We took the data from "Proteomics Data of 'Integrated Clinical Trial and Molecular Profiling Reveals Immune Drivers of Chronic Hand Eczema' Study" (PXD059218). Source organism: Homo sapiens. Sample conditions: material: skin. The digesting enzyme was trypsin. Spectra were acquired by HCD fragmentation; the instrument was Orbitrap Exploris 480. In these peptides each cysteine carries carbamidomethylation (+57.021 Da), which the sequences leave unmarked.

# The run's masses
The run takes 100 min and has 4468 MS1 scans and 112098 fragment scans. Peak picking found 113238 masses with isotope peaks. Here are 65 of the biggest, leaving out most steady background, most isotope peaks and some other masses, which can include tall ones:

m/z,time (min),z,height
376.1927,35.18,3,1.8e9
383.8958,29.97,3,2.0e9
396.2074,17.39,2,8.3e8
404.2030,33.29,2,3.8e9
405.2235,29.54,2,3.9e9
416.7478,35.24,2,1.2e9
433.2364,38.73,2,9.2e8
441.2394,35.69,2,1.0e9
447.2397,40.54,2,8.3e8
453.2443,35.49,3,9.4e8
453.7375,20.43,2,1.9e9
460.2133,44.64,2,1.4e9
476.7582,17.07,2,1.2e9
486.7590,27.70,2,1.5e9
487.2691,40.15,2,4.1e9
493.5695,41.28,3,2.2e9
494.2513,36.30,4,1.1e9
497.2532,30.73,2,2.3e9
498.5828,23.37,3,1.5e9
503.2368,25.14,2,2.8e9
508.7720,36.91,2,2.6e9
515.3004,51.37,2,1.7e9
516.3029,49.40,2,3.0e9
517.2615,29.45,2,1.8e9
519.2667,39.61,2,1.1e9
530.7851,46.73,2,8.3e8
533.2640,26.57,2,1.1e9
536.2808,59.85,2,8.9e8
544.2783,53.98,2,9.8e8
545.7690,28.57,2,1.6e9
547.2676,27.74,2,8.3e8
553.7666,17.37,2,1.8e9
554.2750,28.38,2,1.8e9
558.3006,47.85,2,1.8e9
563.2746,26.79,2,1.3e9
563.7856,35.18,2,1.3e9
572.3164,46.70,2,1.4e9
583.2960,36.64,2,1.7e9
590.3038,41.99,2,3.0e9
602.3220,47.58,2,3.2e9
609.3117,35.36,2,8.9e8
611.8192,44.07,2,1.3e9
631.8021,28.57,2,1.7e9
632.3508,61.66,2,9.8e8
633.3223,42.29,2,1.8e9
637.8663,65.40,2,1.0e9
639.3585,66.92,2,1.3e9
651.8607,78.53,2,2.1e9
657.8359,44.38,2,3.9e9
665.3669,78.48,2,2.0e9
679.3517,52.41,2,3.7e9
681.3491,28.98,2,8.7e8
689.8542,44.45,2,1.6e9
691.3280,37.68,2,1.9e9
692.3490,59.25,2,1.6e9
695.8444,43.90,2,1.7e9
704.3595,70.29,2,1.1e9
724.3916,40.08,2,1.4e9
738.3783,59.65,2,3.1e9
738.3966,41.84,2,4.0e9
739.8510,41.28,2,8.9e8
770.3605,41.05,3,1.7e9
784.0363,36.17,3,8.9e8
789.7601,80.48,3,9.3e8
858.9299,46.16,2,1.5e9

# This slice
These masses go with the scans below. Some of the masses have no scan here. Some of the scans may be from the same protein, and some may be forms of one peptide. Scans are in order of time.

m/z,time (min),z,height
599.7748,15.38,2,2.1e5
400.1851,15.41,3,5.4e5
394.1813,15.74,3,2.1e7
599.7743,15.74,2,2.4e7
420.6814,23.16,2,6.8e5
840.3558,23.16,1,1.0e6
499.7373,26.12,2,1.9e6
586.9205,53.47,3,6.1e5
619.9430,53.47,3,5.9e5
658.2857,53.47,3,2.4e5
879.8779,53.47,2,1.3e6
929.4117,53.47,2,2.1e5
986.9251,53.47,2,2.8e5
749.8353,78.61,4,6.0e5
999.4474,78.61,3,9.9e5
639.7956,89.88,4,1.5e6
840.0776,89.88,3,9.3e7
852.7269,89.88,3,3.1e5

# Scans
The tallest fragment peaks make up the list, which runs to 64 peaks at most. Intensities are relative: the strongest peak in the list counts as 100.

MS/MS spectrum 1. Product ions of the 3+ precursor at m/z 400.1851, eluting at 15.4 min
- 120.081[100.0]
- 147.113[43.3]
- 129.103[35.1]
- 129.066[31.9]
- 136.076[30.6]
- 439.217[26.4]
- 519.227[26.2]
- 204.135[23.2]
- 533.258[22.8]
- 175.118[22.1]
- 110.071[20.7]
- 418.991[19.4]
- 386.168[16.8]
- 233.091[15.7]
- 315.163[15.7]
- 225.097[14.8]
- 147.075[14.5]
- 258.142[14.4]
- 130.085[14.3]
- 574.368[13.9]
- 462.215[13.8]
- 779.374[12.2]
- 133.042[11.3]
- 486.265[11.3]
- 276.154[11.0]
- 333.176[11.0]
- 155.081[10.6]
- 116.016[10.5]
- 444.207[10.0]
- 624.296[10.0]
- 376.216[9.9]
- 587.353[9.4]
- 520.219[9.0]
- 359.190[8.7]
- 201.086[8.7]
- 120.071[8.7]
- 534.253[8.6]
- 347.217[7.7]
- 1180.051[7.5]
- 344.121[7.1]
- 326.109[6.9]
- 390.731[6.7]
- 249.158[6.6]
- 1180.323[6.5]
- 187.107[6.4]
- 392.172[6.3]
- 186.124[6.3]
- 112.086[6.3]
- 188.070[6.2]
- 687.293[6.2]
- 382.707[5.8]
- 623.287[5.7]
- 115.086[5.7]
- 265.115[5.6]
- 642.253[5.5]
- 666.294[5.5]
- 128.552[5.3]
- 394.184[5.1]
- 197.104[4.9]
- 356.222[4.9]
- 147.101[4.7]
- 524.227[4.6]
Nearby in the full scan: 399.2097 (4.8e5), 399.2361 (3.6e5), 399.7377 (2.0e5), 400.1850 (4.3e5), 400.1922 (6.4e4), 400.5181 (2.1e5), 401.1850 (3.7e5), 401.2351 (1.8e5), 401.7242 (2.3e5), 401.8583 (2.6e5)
Top candidate: KETCFAEEGK
Conf.: confident, 99%
Fragment assignments: 147.113 [y1+], 204.135 [y2+], 333.176 [y3+], 462.215 [y4+], 533.258 [y5+], 258.142 [b2+], 359.190 [b3+], 519.227 [b4+], 666.294 [b5+], 129.103 [y1-H2O+], 130.085 [y1-NH3+], 186.124 [y2-H2O+], 187.107 [y2-NH3+], 315.163 [y3-H2O+], 444.207 [y4-H2O+], 394.184 [p-H2O+++], 120.081 [immonium F], 133.042 [immonium C(cam)]

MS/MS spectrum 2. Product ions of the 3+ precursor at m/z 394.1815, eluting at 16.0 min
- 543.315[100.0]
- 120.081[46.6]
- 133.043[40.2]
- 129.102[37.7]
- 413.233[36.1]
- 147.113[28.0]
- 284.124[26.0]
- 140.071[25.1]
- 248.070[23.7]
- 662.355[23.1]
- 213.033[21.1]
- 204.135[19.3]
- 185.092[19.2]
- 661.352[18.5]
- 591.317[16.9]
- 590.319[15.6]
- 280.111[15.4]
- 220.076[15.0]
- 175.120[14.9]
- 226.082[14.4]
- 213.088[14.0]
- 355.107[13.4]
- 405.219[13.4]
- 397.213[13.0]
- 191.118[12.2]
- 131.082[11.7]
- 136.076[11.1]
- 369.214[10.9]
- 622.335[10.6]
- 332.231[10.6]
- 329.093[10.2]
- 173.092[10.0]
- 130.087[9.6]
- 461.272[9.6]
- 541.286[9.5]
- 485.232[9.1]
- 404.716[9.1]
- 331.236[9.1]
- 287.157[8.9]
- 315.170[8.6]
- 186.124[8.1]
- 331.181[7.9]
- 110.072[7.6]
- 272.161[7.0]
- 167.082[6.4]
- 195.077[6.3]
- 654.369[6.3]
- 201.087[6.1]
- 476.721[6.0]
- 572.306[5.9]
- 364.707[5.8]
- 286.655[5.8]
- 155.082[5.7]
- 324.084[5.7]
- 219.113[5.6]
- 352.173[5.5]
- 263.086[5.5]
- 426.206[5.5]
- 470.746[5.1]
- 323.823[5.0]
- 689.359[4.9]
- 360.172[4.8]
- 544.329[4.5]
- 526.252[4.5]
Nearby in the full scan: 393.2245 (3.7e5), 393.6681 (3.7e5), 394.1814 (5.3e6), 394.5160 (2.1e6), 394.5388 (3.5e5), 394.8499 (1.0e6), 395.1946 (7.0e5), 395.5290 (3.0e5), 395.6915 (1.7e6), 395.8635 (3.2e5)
Top candidate: ET[Dehydrated]CFAEEGKK
Conf.: leaning, 80%
Lower-ranked matches: E[Dehydrated]TCFAEEGKK (doubtful, 10%)
Fragment assignments for the first candidate: 147.113 [y1+], 332.231 [y3+], 461.272 [y4+], 590.319 [y5+], 661.352 [y6+], 331.181 [y6++], 404.716 [y7++], 526.252 [y9++], 213.088 [b2+], 129.102 [y1-H2O+], 130.087 [y1-NH3+], 572.306 [y5-H2O+], 286.655 [y5-H2O++], 195.077 [b2-H2O+], 355.107 [b3-H2O+], 185.092 [a2+], 315.170 [internal EGK], 120.081 [immonium F], 133.043 [immonium C(cam)]

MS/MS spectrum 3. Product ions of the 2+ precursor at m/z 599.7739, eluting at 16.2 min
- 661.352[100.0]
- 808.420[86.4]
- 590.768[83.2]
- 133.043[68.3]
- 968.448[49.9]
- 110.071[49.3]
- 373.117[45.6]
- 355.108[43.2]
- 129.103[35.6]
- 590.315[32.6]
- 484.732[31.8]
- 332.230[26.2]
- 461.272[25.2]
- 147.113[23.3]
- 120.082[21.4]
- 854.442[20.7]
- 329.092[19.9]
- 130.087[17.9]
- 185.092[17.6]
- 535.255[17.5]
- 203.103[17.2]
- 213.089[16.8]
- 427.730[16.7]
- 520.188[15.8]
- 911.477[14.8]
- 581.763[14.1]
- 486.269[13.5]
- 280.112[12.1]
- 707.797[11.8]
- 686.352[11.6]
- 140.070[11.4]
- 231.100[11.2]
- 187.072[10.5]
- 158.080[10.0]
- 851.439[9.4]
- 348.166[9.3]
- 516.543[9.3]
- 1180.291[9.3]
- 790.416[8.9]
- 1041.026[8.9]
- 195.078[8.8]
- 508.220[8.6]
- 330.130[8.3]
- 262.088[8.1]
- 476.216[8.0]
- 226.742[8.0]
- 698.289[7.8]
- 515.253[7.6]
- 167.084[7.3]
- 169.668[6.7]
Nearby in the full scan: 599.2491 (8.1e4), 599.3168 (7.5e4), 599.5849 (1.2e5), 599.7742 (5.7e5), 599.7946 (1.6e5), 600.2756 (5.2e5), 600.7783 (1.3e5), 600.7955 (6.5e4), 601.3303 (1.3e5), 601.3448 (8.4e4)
Top candidate: ETCFAEEGKK
Conf.: confident, 99%
Fragment assignments: 147.113 [y1+], 332.230 [y3+], 461.272 [y4+], 590.315 [y5+], 661.352 [y6+], 808.420 [y7+], 968.448 [y8+], 484.732 [y8++], 535.255 [y9++], 231.100 [b2+], 129.103 [y1-H2O+], 130.087 [y1-NH3+], 790.416 [y7-H2O+], 476.216 [y8-NH3++], 213.089 [b2-H2O+], 373.117 [b3-H2O+], 520.188 [b4-H2O+], 203.103 [a2+], 590.768 [p-H2O++], 187.072 [internal EG], 262.088 [internal TC], 330.130 [internal AEE], 120.082 [immonium F], 133.043 [immonium C(cam)]

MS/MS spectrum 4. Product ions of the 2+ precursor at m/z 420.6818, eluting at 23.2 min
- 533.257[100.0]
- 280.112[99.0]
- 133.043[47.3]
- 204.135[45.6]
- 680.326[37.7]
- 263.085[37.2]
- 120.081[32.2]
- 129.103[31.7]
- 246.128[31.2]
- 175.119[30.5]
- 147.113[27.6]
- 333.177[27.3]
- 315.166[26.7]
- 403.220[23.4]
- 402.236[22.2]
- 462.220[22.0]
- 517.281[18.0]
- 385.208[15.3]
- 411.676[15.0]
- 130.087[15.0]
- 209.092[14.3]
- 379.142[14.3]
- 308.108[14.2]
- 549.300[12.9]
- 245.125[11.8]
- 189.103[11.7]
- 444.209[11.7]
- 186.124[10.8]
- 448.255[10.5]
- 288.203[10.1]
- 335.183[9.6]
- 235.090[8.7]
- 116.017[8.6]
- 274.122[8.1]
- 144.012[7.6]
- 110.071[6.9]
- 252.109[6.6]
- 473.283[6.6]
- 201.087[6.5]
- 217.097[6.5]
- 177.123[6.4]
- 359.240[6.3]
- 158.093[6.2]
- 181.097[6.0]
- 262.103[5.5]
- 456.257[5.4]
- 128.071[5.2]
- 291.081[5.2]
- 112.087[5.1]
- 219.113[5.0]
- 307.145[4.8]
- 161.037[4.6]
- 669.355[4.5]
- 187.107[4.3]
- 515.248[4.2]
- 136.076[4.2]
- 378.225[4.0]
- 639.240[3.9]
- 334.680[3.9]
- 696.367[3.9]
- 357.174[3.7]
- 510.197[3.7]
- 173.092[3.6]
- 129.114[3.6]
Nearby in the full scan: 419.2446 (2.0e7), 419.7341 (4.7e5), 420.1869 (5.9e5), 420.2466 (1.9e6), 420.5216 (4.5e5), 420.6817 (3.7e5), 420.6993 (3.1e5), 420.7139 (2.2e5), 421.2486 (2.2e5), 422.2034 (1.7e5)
Relative to scan 1, this peptide measures about 358.18 Da lighter. Recurring here: that scan's y1+, y2+, y3+, y4+ and y5+. Shifted by that mass: that scan's b5+ to 308.108 (b2+ here).
Top candidate: CFAEEGK
Conf.: confident, 99%
Fragment assignments: 147.113 [y1+], 204.135 [y2+], 333.177 [y3+], 462.220 [y4+], 533.257 [y5+], 680.326 [y6+], 308.108 [b2+], 379.142 [b3+], 129.103 [y1-H2O+], 130.087 [y1-NH3+], 186.124 [y2-H2O+], 187.107 [y2-NH3+], 315.166 [y3-H2O+], 444.209 [y4-H2O+], 515.248 [y5-H2O+], 133.043 [a1+], 280.112 [a2+], 411.676 [p-H2O++], 173.092 [internal AE-CO], 201.087 [internal AE], 219.113 [internal FA], 120.081 [immonium F]

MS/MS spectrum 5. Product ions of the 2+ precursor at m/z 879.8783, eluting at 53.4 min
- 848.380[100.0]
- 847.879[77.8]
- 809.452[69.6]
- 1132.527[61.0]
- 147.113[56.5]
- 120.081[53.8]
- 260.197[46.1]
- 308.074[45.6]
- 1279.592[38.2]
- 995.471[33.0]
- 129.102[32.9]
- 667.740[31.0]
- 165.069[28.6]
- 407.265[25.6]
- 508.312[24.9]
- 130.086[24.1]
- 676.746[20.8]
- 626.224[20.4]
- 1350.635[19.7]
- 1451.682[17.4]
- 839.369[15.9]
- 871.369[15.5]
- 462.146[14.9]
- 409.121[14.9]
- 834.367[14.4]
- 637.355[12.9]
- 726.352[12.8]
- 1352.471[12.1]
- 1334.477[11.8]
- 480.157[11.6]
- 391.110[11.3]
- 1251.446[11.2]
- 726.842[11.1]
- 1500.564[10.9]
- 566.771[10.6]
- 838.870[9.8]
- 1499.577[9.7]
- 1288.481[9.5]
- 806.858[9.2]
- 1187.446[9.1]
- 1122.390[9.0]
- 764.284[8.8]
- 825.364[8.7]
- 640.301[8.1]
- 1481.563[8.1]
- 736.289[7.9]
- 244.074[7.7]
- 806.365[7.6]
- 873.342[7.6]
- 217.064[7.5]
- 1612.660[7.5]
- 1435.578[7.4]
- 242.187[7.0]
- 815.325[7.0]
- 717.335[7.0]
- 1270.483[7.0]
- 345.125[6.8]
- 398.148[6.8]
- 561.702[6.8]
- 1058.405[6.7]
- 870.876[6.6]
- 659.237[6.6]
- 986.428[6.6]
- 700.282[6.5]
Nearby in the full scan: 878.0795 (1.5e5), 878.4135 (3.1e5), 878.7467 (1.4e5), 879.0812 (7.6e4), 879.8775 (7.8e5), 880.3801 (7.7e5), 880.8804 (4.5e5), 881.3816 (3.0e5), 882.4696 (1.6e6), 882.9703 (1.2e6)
Top candidate: M[Oxidation]CTAFHDNEETFLK
Conf.: confident, 99%
Fragment assignments: 147.113 [y1+], 260.197 [y2+], 407.265 [y3+], 508.312 [y4+], 637.355 [y5+], 995.471 [y8+], 1132.527 [y9+], 566.771 [y9++], 1279.592 [y10+], 640.301 [y10++], 1350.635 [y11+], 1451.682 [y12+], 726.352 [y12++], 806.365 [y13++], 308.074 [b2+], 409.121 [b3+], 480.157 [b4+], 764.284 [b6+], 1122.390 [b9+], 561.702 [b9++], 1251.446 [b10+], 626.224 [b10++], 676.746 [b11++], 129.102 [y1-H2O+], 130.086 [y1-NH3+], 242.187 [y2-H2O+], 717.335 [y12-H2O++], 244.074 [b2-CH4SO+], 345.125 [b3-CH4SO+], 391.110 [b3-H2O+], 462.146 [b4-H2O+], 700.282 [b6-CH4SO+], 1058.405 [b9-CH4SO+], 1187.446 [b10-CH4SO+], 1288.481 [b11-CH4SO+], 1334.477 [b11-H2O+], 667.740 [b11-H2O++], 1481.563 [b12-H2O+], 736.289 [a6+], 847.879 [p-CH4SO++], 870.876 [p-H2O++], 871.369 [p-NH3++], 120.081 [immonium F], 848.380 [p-CH4SO++ isotope]

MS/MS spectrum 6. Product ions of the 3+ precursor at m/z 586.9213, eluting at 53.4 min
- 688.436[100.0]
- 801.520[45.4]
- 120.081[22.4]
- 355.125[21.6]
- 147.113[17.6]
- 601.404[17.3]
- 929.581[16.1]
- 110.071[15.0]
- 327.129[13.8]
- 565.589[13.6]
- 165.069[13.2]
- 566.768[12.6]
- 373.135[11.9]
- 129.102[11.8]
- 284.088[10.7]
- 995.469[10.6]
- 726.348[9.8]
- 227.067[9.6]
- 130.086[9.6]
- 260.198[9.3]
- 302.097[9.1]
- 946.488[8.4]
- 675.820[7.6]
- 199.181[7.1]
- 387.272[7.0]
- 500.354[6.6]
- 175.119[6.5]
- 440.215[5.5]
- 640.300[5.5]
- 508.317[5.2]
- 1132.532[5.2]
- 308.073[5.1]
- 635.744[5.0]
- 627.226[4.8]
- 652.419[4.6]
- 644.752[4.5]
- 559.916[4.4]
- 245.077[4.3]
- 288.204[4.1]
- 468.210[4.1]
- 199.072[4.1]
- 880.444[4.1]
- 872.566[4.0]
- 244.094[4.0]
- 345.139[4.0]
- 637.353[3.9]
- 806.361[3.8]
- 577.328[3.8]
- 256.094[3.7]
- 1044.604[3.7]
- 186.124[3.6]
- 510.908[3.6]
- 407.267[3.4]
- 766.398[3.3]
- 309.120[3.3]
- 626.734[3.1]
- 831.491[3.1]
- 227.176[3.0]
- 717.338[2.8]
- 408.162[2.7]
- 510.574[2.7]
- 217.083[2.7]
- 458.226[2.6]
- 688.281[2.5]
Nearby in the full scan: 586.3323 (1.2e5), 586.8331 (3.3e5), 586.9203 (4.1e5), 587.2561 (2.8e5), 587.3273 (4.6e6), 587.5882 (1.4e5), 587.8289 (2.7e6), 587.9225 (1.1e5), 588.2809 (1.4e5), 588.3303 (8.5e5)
Same neutral mass as scan 5, in a different charge state and at about the same time. Shared peaks include that scan's y4+, y5+, y8+, y9+, y9++, y10++, y12++ and y13++.
Top candidate: M[Oxidation]CTAFHDNEETFLK
Conf.: confident, 99%
Fragment assignments: 147.113 [y1+], 260.198 [y2+], 407.267 [y3+], 508.317 [y4+], 637.353 [y5+], 766.398 [y6+], 880.444 [y7+], 995.469 [y8+], 1132.532 [y9+], 566.768 [y9++], 640.300 [y10++], 675.820 [y11++], 726.348 [y12++], 806.361 [y13++], 308.073 [b2+], 627.226 [b5+], 129.102 [y1-H2O+], 130.086 [y1-NH3+], 717.338 [y12-H2O++], 565.589 [p-CH4SO+++], 355.125 [internal NEE-H2O], 373.135 [internal NEE], 110.071 [immonium H], 120.081 [immonium F]

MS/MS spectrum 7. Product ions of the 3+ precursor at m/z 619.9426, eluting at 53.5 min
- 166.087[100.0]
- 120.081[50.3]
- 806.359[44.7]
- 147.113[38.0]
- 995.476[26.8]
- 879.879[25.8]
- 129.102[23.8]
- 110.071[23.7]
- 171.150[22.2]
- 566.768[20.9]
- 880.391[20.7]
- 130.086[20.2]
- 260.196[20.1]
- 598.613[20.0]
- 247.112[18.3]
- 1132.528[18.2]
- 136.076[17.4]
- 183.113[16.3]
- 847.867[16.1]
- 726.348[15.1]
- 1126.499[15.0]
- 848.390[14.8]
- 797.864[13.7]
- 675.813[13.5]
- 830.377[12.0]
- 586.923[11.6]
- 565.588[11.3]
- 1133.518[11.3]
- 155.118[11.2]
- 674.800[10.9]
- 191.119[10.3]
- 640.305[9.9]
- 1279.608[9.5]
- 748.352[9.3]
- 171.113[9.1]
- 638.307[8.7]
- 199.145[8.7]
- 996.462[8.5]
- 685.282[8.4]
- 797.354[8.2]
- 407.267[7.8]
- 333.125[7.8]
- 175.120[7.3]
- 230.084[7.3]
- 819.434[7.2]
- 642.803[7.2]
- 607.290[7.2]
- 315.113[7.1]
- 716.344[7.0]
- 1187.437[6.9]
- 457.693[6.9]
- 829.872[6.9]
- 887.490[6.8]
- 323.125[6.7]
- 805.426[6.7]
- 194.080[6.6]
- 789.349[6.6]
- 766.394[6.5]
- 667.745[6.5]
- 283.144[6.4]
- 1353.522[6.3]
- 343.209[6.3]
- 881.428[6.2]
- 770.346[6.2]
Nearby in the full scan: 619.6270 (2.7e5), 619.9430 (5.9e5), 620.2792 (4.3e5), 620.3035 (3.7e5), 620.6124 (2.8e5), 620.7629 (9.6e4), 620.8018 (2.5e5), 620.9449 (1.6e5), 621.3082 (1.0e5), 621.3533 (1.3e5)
Against scan 6, the neutral mass is about 99.06 Da heavier. The two peak together, so the shorter may have broken off the longer in the ion source. The peaks in common include scan 6's y6+, y8+, y9+, y9++, y10++, y11++, y12++ and y13++.
Top candidate: VM[Oxidation]CTAFHDNEETFLK
Conf.: confident, 99%
Fragment assignments: 147.113 [y1+], 260.196 [y2+], 407.267 [y3+], 766.394 [y6+], 995.476 [y8+], 1132.528 [y9+], 566.768 [y9++], 1279.608 [y10+], 640.305 [y10++], 675.813 [y11++], 726.348 [y12++], 806.359 [y13++], 879.879 [y14++], 586.923 [y14+++], 247.112 [b2+], 129.102 [y1-H2O+], 130.086 [y1-NH3+], 797.354 [y13-H2O++], 183.113 [b2-CH4SO+], 598.613 [p-CH4SO+++], 315.113 [internal CTA-H2O], 333.125 [internal CTA], 110.071 [immonium H], 120.081 [immonium F]

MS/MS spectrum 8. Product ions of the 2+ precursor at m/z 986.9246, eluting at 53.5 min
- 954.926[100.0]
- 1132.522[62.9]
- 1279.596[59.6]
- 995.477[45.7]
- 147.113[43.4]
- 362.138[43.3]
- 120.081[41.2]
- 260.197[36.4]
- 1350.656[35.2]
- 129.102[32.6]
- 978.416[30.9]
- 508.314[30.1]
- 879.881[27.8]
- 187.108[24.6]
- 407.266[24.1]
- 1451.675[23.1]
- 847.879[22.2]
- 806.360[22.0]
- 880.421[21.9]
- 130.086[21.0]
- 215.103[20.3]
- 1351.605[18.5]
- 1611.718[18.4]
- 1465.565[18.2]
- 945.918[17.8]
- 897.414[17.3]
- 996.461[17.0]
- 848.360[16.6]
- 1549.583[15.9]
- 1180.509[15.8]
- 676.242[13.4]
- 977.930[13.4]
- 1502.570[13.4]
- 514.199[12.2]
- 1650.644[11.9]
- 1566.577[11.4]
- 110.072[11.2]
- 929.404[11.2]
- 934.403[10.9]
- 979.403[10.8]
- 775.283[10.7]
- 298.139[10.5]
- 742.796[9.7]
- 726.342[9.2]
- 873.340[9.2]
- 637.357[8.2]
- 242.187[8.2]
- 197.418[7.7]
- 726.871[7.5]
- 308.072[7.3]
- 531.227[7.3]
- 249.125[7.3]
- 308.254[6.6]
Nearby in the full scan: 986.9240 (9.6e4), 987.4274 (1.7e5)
Relative to scan 7, the neutral mass is about 115.03 Da heavier. The two peak together, so the shorter may have broken off the longer in the ion source. Shared peaks include that scan's y2+, y3+, y8+, y9+, y10+, y12++, y13++ and y14++. Shifted by that mass: that scan's b2+ to 362.138 (b3+ here).
Top candidate: DVM[Oxidation]CTAFHDNEETFLK
Conf.: confident, 99%
Fragment assignments: 147.113 [y1+], 260.197 [y2+], 407.266 [y3+], 508.314 [y4+], 637.357 [y5+], 995.477 [y8+], 1132.522 [y9+], 1279.596 [y10+], 1350.656 [y11+], 1451.675 [y12+], 726.342 [y12++], 1611.718 [y13+], 806.360 [y13++], 879.881 [y14++], 929.404 [y15++], 215.103 [b2+], 362.138 [b3+], 1465.565 [b12+], 1566.577 [b13+], 129.102 [y1-H2O+], 130.086 [y1-NH3+], 242.187 [y2-H2O+], 847.879 [y14-CH4SO++], 897.414 [y15-CH4SO++], 298.139 [b3-CH4SO+], 676.242 [b6-H2O+], 1549.583 [b13-NH3+], 775.283 [b13-NH3++], 187.108 [a2+], 954.926 [p-CH4SO++], 977.930 [p-H2O++], 978.416 [p-NH3++], 249.125 [internal TF], 308.072 [internal M[Oxidation]C], 110.072 [immonium H], 120.081 [immonium F]

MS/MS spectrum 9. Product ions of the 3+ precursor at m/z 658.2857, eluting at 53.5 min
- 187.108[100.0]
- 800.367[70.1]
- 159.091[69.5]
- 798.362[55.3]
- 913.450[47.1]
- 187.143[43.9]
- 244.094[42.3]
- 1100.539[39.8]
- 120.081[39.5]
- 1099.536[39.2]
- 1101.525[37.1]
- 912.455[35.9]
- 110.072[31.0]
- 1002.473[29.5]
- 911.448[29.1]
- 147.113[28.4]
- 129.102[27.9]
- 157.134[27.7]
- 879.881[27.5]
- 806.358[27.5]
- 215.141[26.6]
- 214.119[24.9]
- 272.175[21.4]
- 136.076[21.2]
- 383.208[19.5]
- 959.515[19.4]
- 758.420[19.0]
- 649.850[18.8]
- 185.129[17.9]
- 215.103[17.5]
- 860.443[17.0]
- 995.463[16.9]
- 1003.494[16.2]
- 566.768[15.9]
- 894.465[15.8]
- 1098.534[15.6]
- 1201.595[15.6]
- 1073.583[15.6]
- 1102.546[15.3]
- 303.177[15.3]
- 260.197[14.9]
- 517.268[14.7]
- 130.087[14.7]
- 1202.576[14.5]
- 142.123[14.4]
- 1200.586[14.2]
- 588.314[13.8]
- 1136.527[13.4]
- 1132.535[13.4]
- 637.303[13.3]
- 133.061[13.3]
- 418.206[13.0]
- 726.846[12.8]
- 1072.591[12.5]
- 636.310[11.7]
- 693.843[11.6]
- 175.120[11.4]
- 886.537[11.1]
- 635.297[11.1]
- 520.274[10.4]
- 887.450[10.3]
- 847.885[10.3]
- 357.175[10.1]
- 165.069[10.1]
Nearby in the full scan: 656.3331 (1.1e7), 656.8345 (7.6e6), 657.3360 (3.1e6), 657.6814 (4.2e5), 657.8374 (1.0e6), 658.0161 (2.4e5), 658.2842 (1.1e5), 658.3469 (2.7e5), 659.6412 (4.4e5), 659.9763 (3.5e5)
The same neutral mass as scan 8, in a different charge state and at about the same time. Recurring here: scan 8's b2+, y1+, y2+, y8+, y9+, y13++ and y14++.
Top candidate: DVM[Oxidation]CTAFHDNEETFLK
Conf.: fairly confident, 85%
Lower-ranked matches: another sequence or form (doubtful, 15%)
Fragment assignments: 147.113 [y1+], 260.197 [y2+], 995.463 [y8+], 1132.535 [y9+], 566.768 [y9++], 806.358 [y13++], 879.881 [y14++], 215.103 [b2+], 129.102 [y1-H2O+], 130.087 [y1-NH3+], 187.108 [a2+], 110.072 [immonium H], 120.081 [immonium F]

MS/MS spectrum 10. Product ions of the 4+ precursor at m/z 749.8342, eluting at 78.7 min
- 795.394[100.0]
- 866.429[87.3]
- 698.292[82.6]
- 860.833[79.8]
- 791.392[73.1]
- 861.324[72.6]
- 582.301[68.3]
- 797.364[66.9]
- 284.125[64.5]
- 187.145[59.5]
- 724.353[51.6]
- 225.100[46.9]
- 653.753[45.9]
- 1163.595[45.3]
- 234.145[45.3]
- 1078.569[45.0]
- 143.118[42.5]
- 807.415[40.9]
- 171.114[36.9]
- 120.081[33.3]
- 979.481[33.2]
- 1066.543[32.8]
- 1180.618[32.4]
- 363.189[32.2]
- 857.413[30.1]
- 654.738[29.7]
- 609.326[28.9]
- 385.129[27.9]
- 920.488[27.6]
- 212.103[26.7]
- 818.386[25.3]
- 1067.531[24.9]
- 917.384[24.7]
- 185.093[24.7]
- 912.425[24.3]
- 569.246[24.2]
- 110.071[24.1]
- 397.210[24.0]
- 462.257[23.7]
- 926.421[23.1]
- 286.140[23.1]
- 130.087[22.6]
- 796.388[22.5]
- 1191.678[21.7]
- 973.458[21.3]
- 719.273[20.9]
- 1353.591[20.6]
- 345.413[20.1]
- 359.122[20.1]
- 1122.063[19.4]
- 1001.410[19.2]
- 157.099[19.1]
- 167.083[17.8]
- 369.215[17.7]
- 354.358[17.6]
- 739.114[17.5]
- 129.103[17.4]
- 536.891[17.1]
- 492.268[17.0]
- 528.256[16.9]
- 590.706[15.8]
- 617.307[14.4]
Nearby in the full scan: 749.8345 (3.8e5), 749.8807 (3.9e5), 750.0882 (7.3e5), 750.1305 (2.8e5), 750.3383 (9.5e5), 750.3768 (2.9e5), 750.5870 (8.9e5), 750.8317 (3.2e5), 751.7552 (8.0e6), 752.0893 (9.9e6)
Top candidate: SHCIAEVENDEMPADLPSLAADFVESK + a sodium ion in place of a proton (+21.982 Da) (site open)
Conf.: fairly confident, 90%
Fragment assignments: 234.145 [y2+], 363.189 [y3+], 462.257 [y4+], 609.326 [y5+], 724.353 [y6+], 795.394 [y7+], 866.429 [y8+], 1066.543 [y10+], 1163.595 [y11+], 582.301 [y11++], 225.100 [b2+], 385.129 [b3+], 569.246 [b5+], 698.292 [b6+], 797.364 [b7+], 653.753 [b11++], 719.273 [b12++], 860.833 [b15++], 917.384 [b16++], 129.103 [y1-H2O+], 130.087 [y1-NH3+], 157.099 [internal PS-CO], 167.083 [internal PS-H2O], 185.093 [internal PS], 284.125 [internal PAD], 369.215 [internal PSLA], 397.210 [internal PADL], 110.071 [immonium H], 120.081 [immonium F]

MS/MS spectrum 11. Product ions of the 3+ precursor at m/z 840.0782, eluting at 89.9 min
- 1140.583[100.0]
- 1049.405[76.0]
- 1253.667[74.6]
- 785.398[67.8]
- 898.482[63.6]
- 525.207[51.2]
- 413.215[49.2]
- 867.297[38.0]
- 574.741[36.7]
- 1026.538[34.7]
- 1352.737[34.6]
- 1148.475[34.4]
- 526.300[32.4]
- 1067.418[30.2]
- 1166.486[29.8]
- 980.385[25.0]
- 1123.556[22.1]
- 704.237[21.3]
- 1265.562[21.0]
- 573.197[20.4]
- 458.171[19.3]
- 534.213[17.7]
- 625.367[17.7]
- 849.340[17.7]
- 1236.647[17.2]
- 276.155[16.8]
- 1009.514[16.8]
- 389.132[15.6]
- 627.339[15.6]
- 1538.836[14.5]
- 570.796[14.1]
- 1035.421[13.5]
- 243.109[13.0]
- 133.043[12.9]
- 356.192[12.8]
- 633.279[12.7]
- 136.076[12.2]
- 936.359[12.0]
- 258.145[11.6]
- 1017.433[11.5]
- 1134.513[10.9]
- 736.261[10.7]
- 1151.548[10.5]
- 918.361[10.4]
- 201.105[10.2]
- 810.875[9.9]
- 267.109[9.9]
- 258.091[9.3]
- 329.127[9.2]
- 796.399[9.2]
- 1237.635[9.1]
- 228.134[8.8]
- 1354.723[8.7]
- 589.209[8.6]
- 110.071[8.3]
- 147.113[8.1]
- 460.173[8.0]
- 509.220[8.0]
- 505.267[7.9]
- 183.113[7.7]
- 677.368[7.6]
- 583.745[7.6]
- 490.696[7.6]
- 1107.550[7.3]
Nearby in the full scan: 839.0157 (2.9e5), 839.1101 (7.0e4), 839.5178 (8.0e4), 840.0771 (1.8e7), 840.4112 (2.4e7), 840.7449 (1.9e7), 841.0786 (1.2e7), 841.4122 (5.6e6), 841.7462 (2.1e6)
Top candidate: PMCAEDYLSVVLNQLCVLHEK
Conf.: leaning, 65%
Lower-ranked matches: MPCAEDYLSVVLNQLCVLHEK (doubtful, 5%); another sequence or form (doubtful, 30%)
Fragment assignments for the first candidate: 147.113 [y1+], 276.155 [y2+], 413.215 [y3+], 526.300 [y4+], 625.367 [y5+], 785.398 [y6+], 898.482 [y7+], 1026.538 [y8+], 1140.583 [y9+], 570.796 [y9++], 1253.667 [y10+], 627.339 [y10++], 1352.737 [y11+], 1538.836 [y13+], 389.132 [b3+], 460.173 [b4+], 589.209 [b5+], 704.237 [b6+], 867.297 [b7+], 980.385 [b8+], 1067.418 [b9+], 1166.486 [b10+], 1265.562 [b11+], 258.145 [y2-H2O+], 1009.514 [y8-NH3+], 1123.556 [y9-NH3+], 1236.647 [y10-NH3+], 1049.405 [b9-H2O+], 1148.475 [b10-H2O+], 201.105 [a2+], 228.134 [internal LN], 243.109 [internal NQ], 267.109 [internal HE], 356.192 [internal LNQ], 110.071 [immonium H], 133.043 [immonium C(cam)], 136.076 [immonium Y]

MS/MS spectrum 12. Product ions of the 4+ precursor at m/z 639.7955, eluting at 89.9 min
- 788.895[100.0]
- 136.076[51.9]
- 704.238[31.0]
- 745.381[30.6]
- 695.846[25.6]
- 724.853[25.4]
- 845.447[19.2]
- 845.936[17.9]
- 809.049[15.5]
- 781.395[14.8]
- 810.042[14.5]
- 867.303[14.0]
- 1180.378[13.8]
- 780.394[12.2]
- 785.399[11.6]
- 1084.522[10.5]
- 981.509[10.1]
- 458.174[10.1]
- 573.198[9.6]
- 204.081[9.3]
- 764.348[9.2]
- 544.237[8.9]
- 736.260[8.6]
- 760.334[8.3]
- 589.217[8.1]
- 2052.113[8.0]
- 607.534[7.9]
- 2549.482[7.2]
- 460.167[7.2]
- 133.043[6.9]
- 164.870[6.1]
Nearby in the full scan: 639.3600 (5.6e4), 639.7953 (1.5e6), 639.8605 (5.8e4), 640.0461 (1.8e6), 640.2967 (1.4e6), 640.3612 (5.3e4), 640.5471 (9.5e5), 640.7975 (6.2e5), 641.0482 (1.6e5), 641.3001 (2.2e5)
Top candidate: MPCAEDYLSVVLNQLCVLHEK with a calcium ion in place of two protons (+37.947 Da) (unlocalised)
Conf.: tentative, 40%
Lower-ranked matches: another sequence or form (tentative, 60%)
Fragment assignments: 695.846 [y11++], 745.381 [y12++], 788.895 [y13++], 1084.522 [y18++], 809.049 [y20+++], 460.167 [b4+], 589.217 [b5+], 704.238 [b6+], 867.303 [b7+], 458.174 [internal PCAE], 573.198 [internal PCAED], 736.260 [internal PCAEDY], 133.043 [immonium C(cam)], 136.076 [immonium Y]

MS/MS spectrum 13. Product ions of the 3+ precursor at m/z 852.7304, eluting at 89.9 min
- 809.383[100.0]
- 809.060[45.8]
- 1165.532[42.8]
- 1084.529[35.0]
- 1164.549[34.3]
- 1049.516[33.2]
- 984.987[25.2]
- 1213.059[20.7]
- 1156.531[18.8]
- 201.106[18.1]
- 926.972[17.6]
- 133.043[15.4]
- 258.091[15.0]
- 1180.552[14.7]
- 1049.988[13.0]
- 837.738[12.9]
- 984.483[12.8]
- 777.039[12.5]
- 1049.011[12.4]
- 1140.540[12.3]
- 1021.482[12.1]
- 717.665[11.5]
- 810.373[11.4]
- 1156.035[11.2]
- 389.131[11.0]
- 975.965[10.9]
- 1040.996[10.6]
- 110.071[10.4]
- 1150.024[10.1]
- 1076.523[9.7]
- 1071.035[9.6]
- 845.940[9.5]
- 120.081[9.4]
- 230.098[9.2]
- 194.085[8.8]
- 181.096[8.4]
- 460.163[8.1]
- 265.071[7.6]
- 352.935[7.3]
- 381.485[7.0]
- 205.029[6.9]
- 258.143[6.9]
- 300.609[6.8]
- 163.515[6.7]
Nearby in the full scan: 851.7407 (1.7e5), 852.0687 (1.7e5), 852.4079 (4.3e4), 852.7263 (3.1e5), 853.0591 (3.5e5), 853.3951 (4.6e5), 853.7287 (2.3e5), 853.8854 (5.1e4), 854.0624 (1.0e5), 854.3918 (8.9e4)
Top candidate: MPCAEDYLSVVLNQLCVLHEK and a potassium ion in place of a proton (+37.956 Da), position not fixed by the fragments
Conf.: tentative, 40%
Lower-ranked matches: another sequence or form (tentative, 60%)
Fragment assignments: 926.972 [y15++], 984.483 [y16++], 1049.011 [y17++], 1084.529 [y18++], 1164.549 [y19++], 1213.059 [y20++], 389.131 [b3+], 460.163 [b4+], 975.965 [y16-NH3++], 1156.035 [y19-NH3++], 201.106 [a2+], 110.071 [immonium H], 133.043 [immonium C(cam)], 984.987 [y16++ isotope], 1156.531 [y19-NH3++ isotope]

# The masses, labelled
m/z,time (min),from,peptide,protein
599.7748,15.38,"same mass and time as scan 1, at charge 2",KETCFAEEGK,ALB
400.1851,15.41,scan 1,KETCFAEEGK,ALB
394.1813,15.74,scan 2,ET[Dehydrated]CFAEEGKK (site uncertain),ALB
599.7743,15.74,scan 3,ETCFAEEGKK,ALB
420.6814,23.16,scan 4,CFAEEGK,ALB
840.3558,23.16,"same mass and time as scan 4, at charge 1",CFAEEGK,ALB
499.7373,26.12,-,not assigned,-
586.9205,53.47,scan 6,M[Oxidation]CTAFHDNEETFLK,ALB
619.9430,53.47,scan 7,VM[Oxidation]CTAFHDNEETFLK,ALB
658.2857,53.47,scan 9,DVM[Oxidation]CTAFHDNEETFLK,ALB
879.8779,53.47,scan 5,M[Oxidation]CTAFHDNEETFLK,ALB
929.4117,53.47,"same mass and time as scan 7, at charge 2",VM[Oxidation]CTAFHDNEETFLK,ALB
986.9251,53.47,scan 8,DVM[Oxidation]CTAFHDNEETFLK,ALB
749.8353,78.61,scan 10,"SHCIAEVENDEMPADLPSLAADFVESK, carrying a sodium ion in place of a proton (+21.982 Da) at an undetermined site",ALB
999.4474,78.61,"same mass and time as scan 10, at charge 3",SHCIAEVENDEMPADLPSLAADFVESK with a sodium ion in place of a proton (+21.982 Da); the site is not settled,ALB
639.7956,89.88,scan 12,"MPCAEDYLSVVLNQLCVLHEK and a calcium ion in place of two protons (+37.947 Da), position not fixed by the fragments (only a guess)","ALB, if the peptide is right"
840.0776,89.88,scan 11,PMCAEDYLSVVLNQLCVLHEK (uncertain),-
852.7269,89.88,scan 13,MPCAEDYLSVVLNQLCVLHEK with a potassium ion in place of a proton (+37.956 Da) (unlocalised) (only a guess),"ALB, if the peptide is right"

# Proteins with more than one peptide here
- Scans 1, 2, 3, 4, 5, 6, 7, 8, 9 and 10: 7 peptides of Albumin (ALB, P02768). These scans cover residues 145-160, 311-337 and 588-598 of its 609 residues. Scans 12 and 13 may belong here too.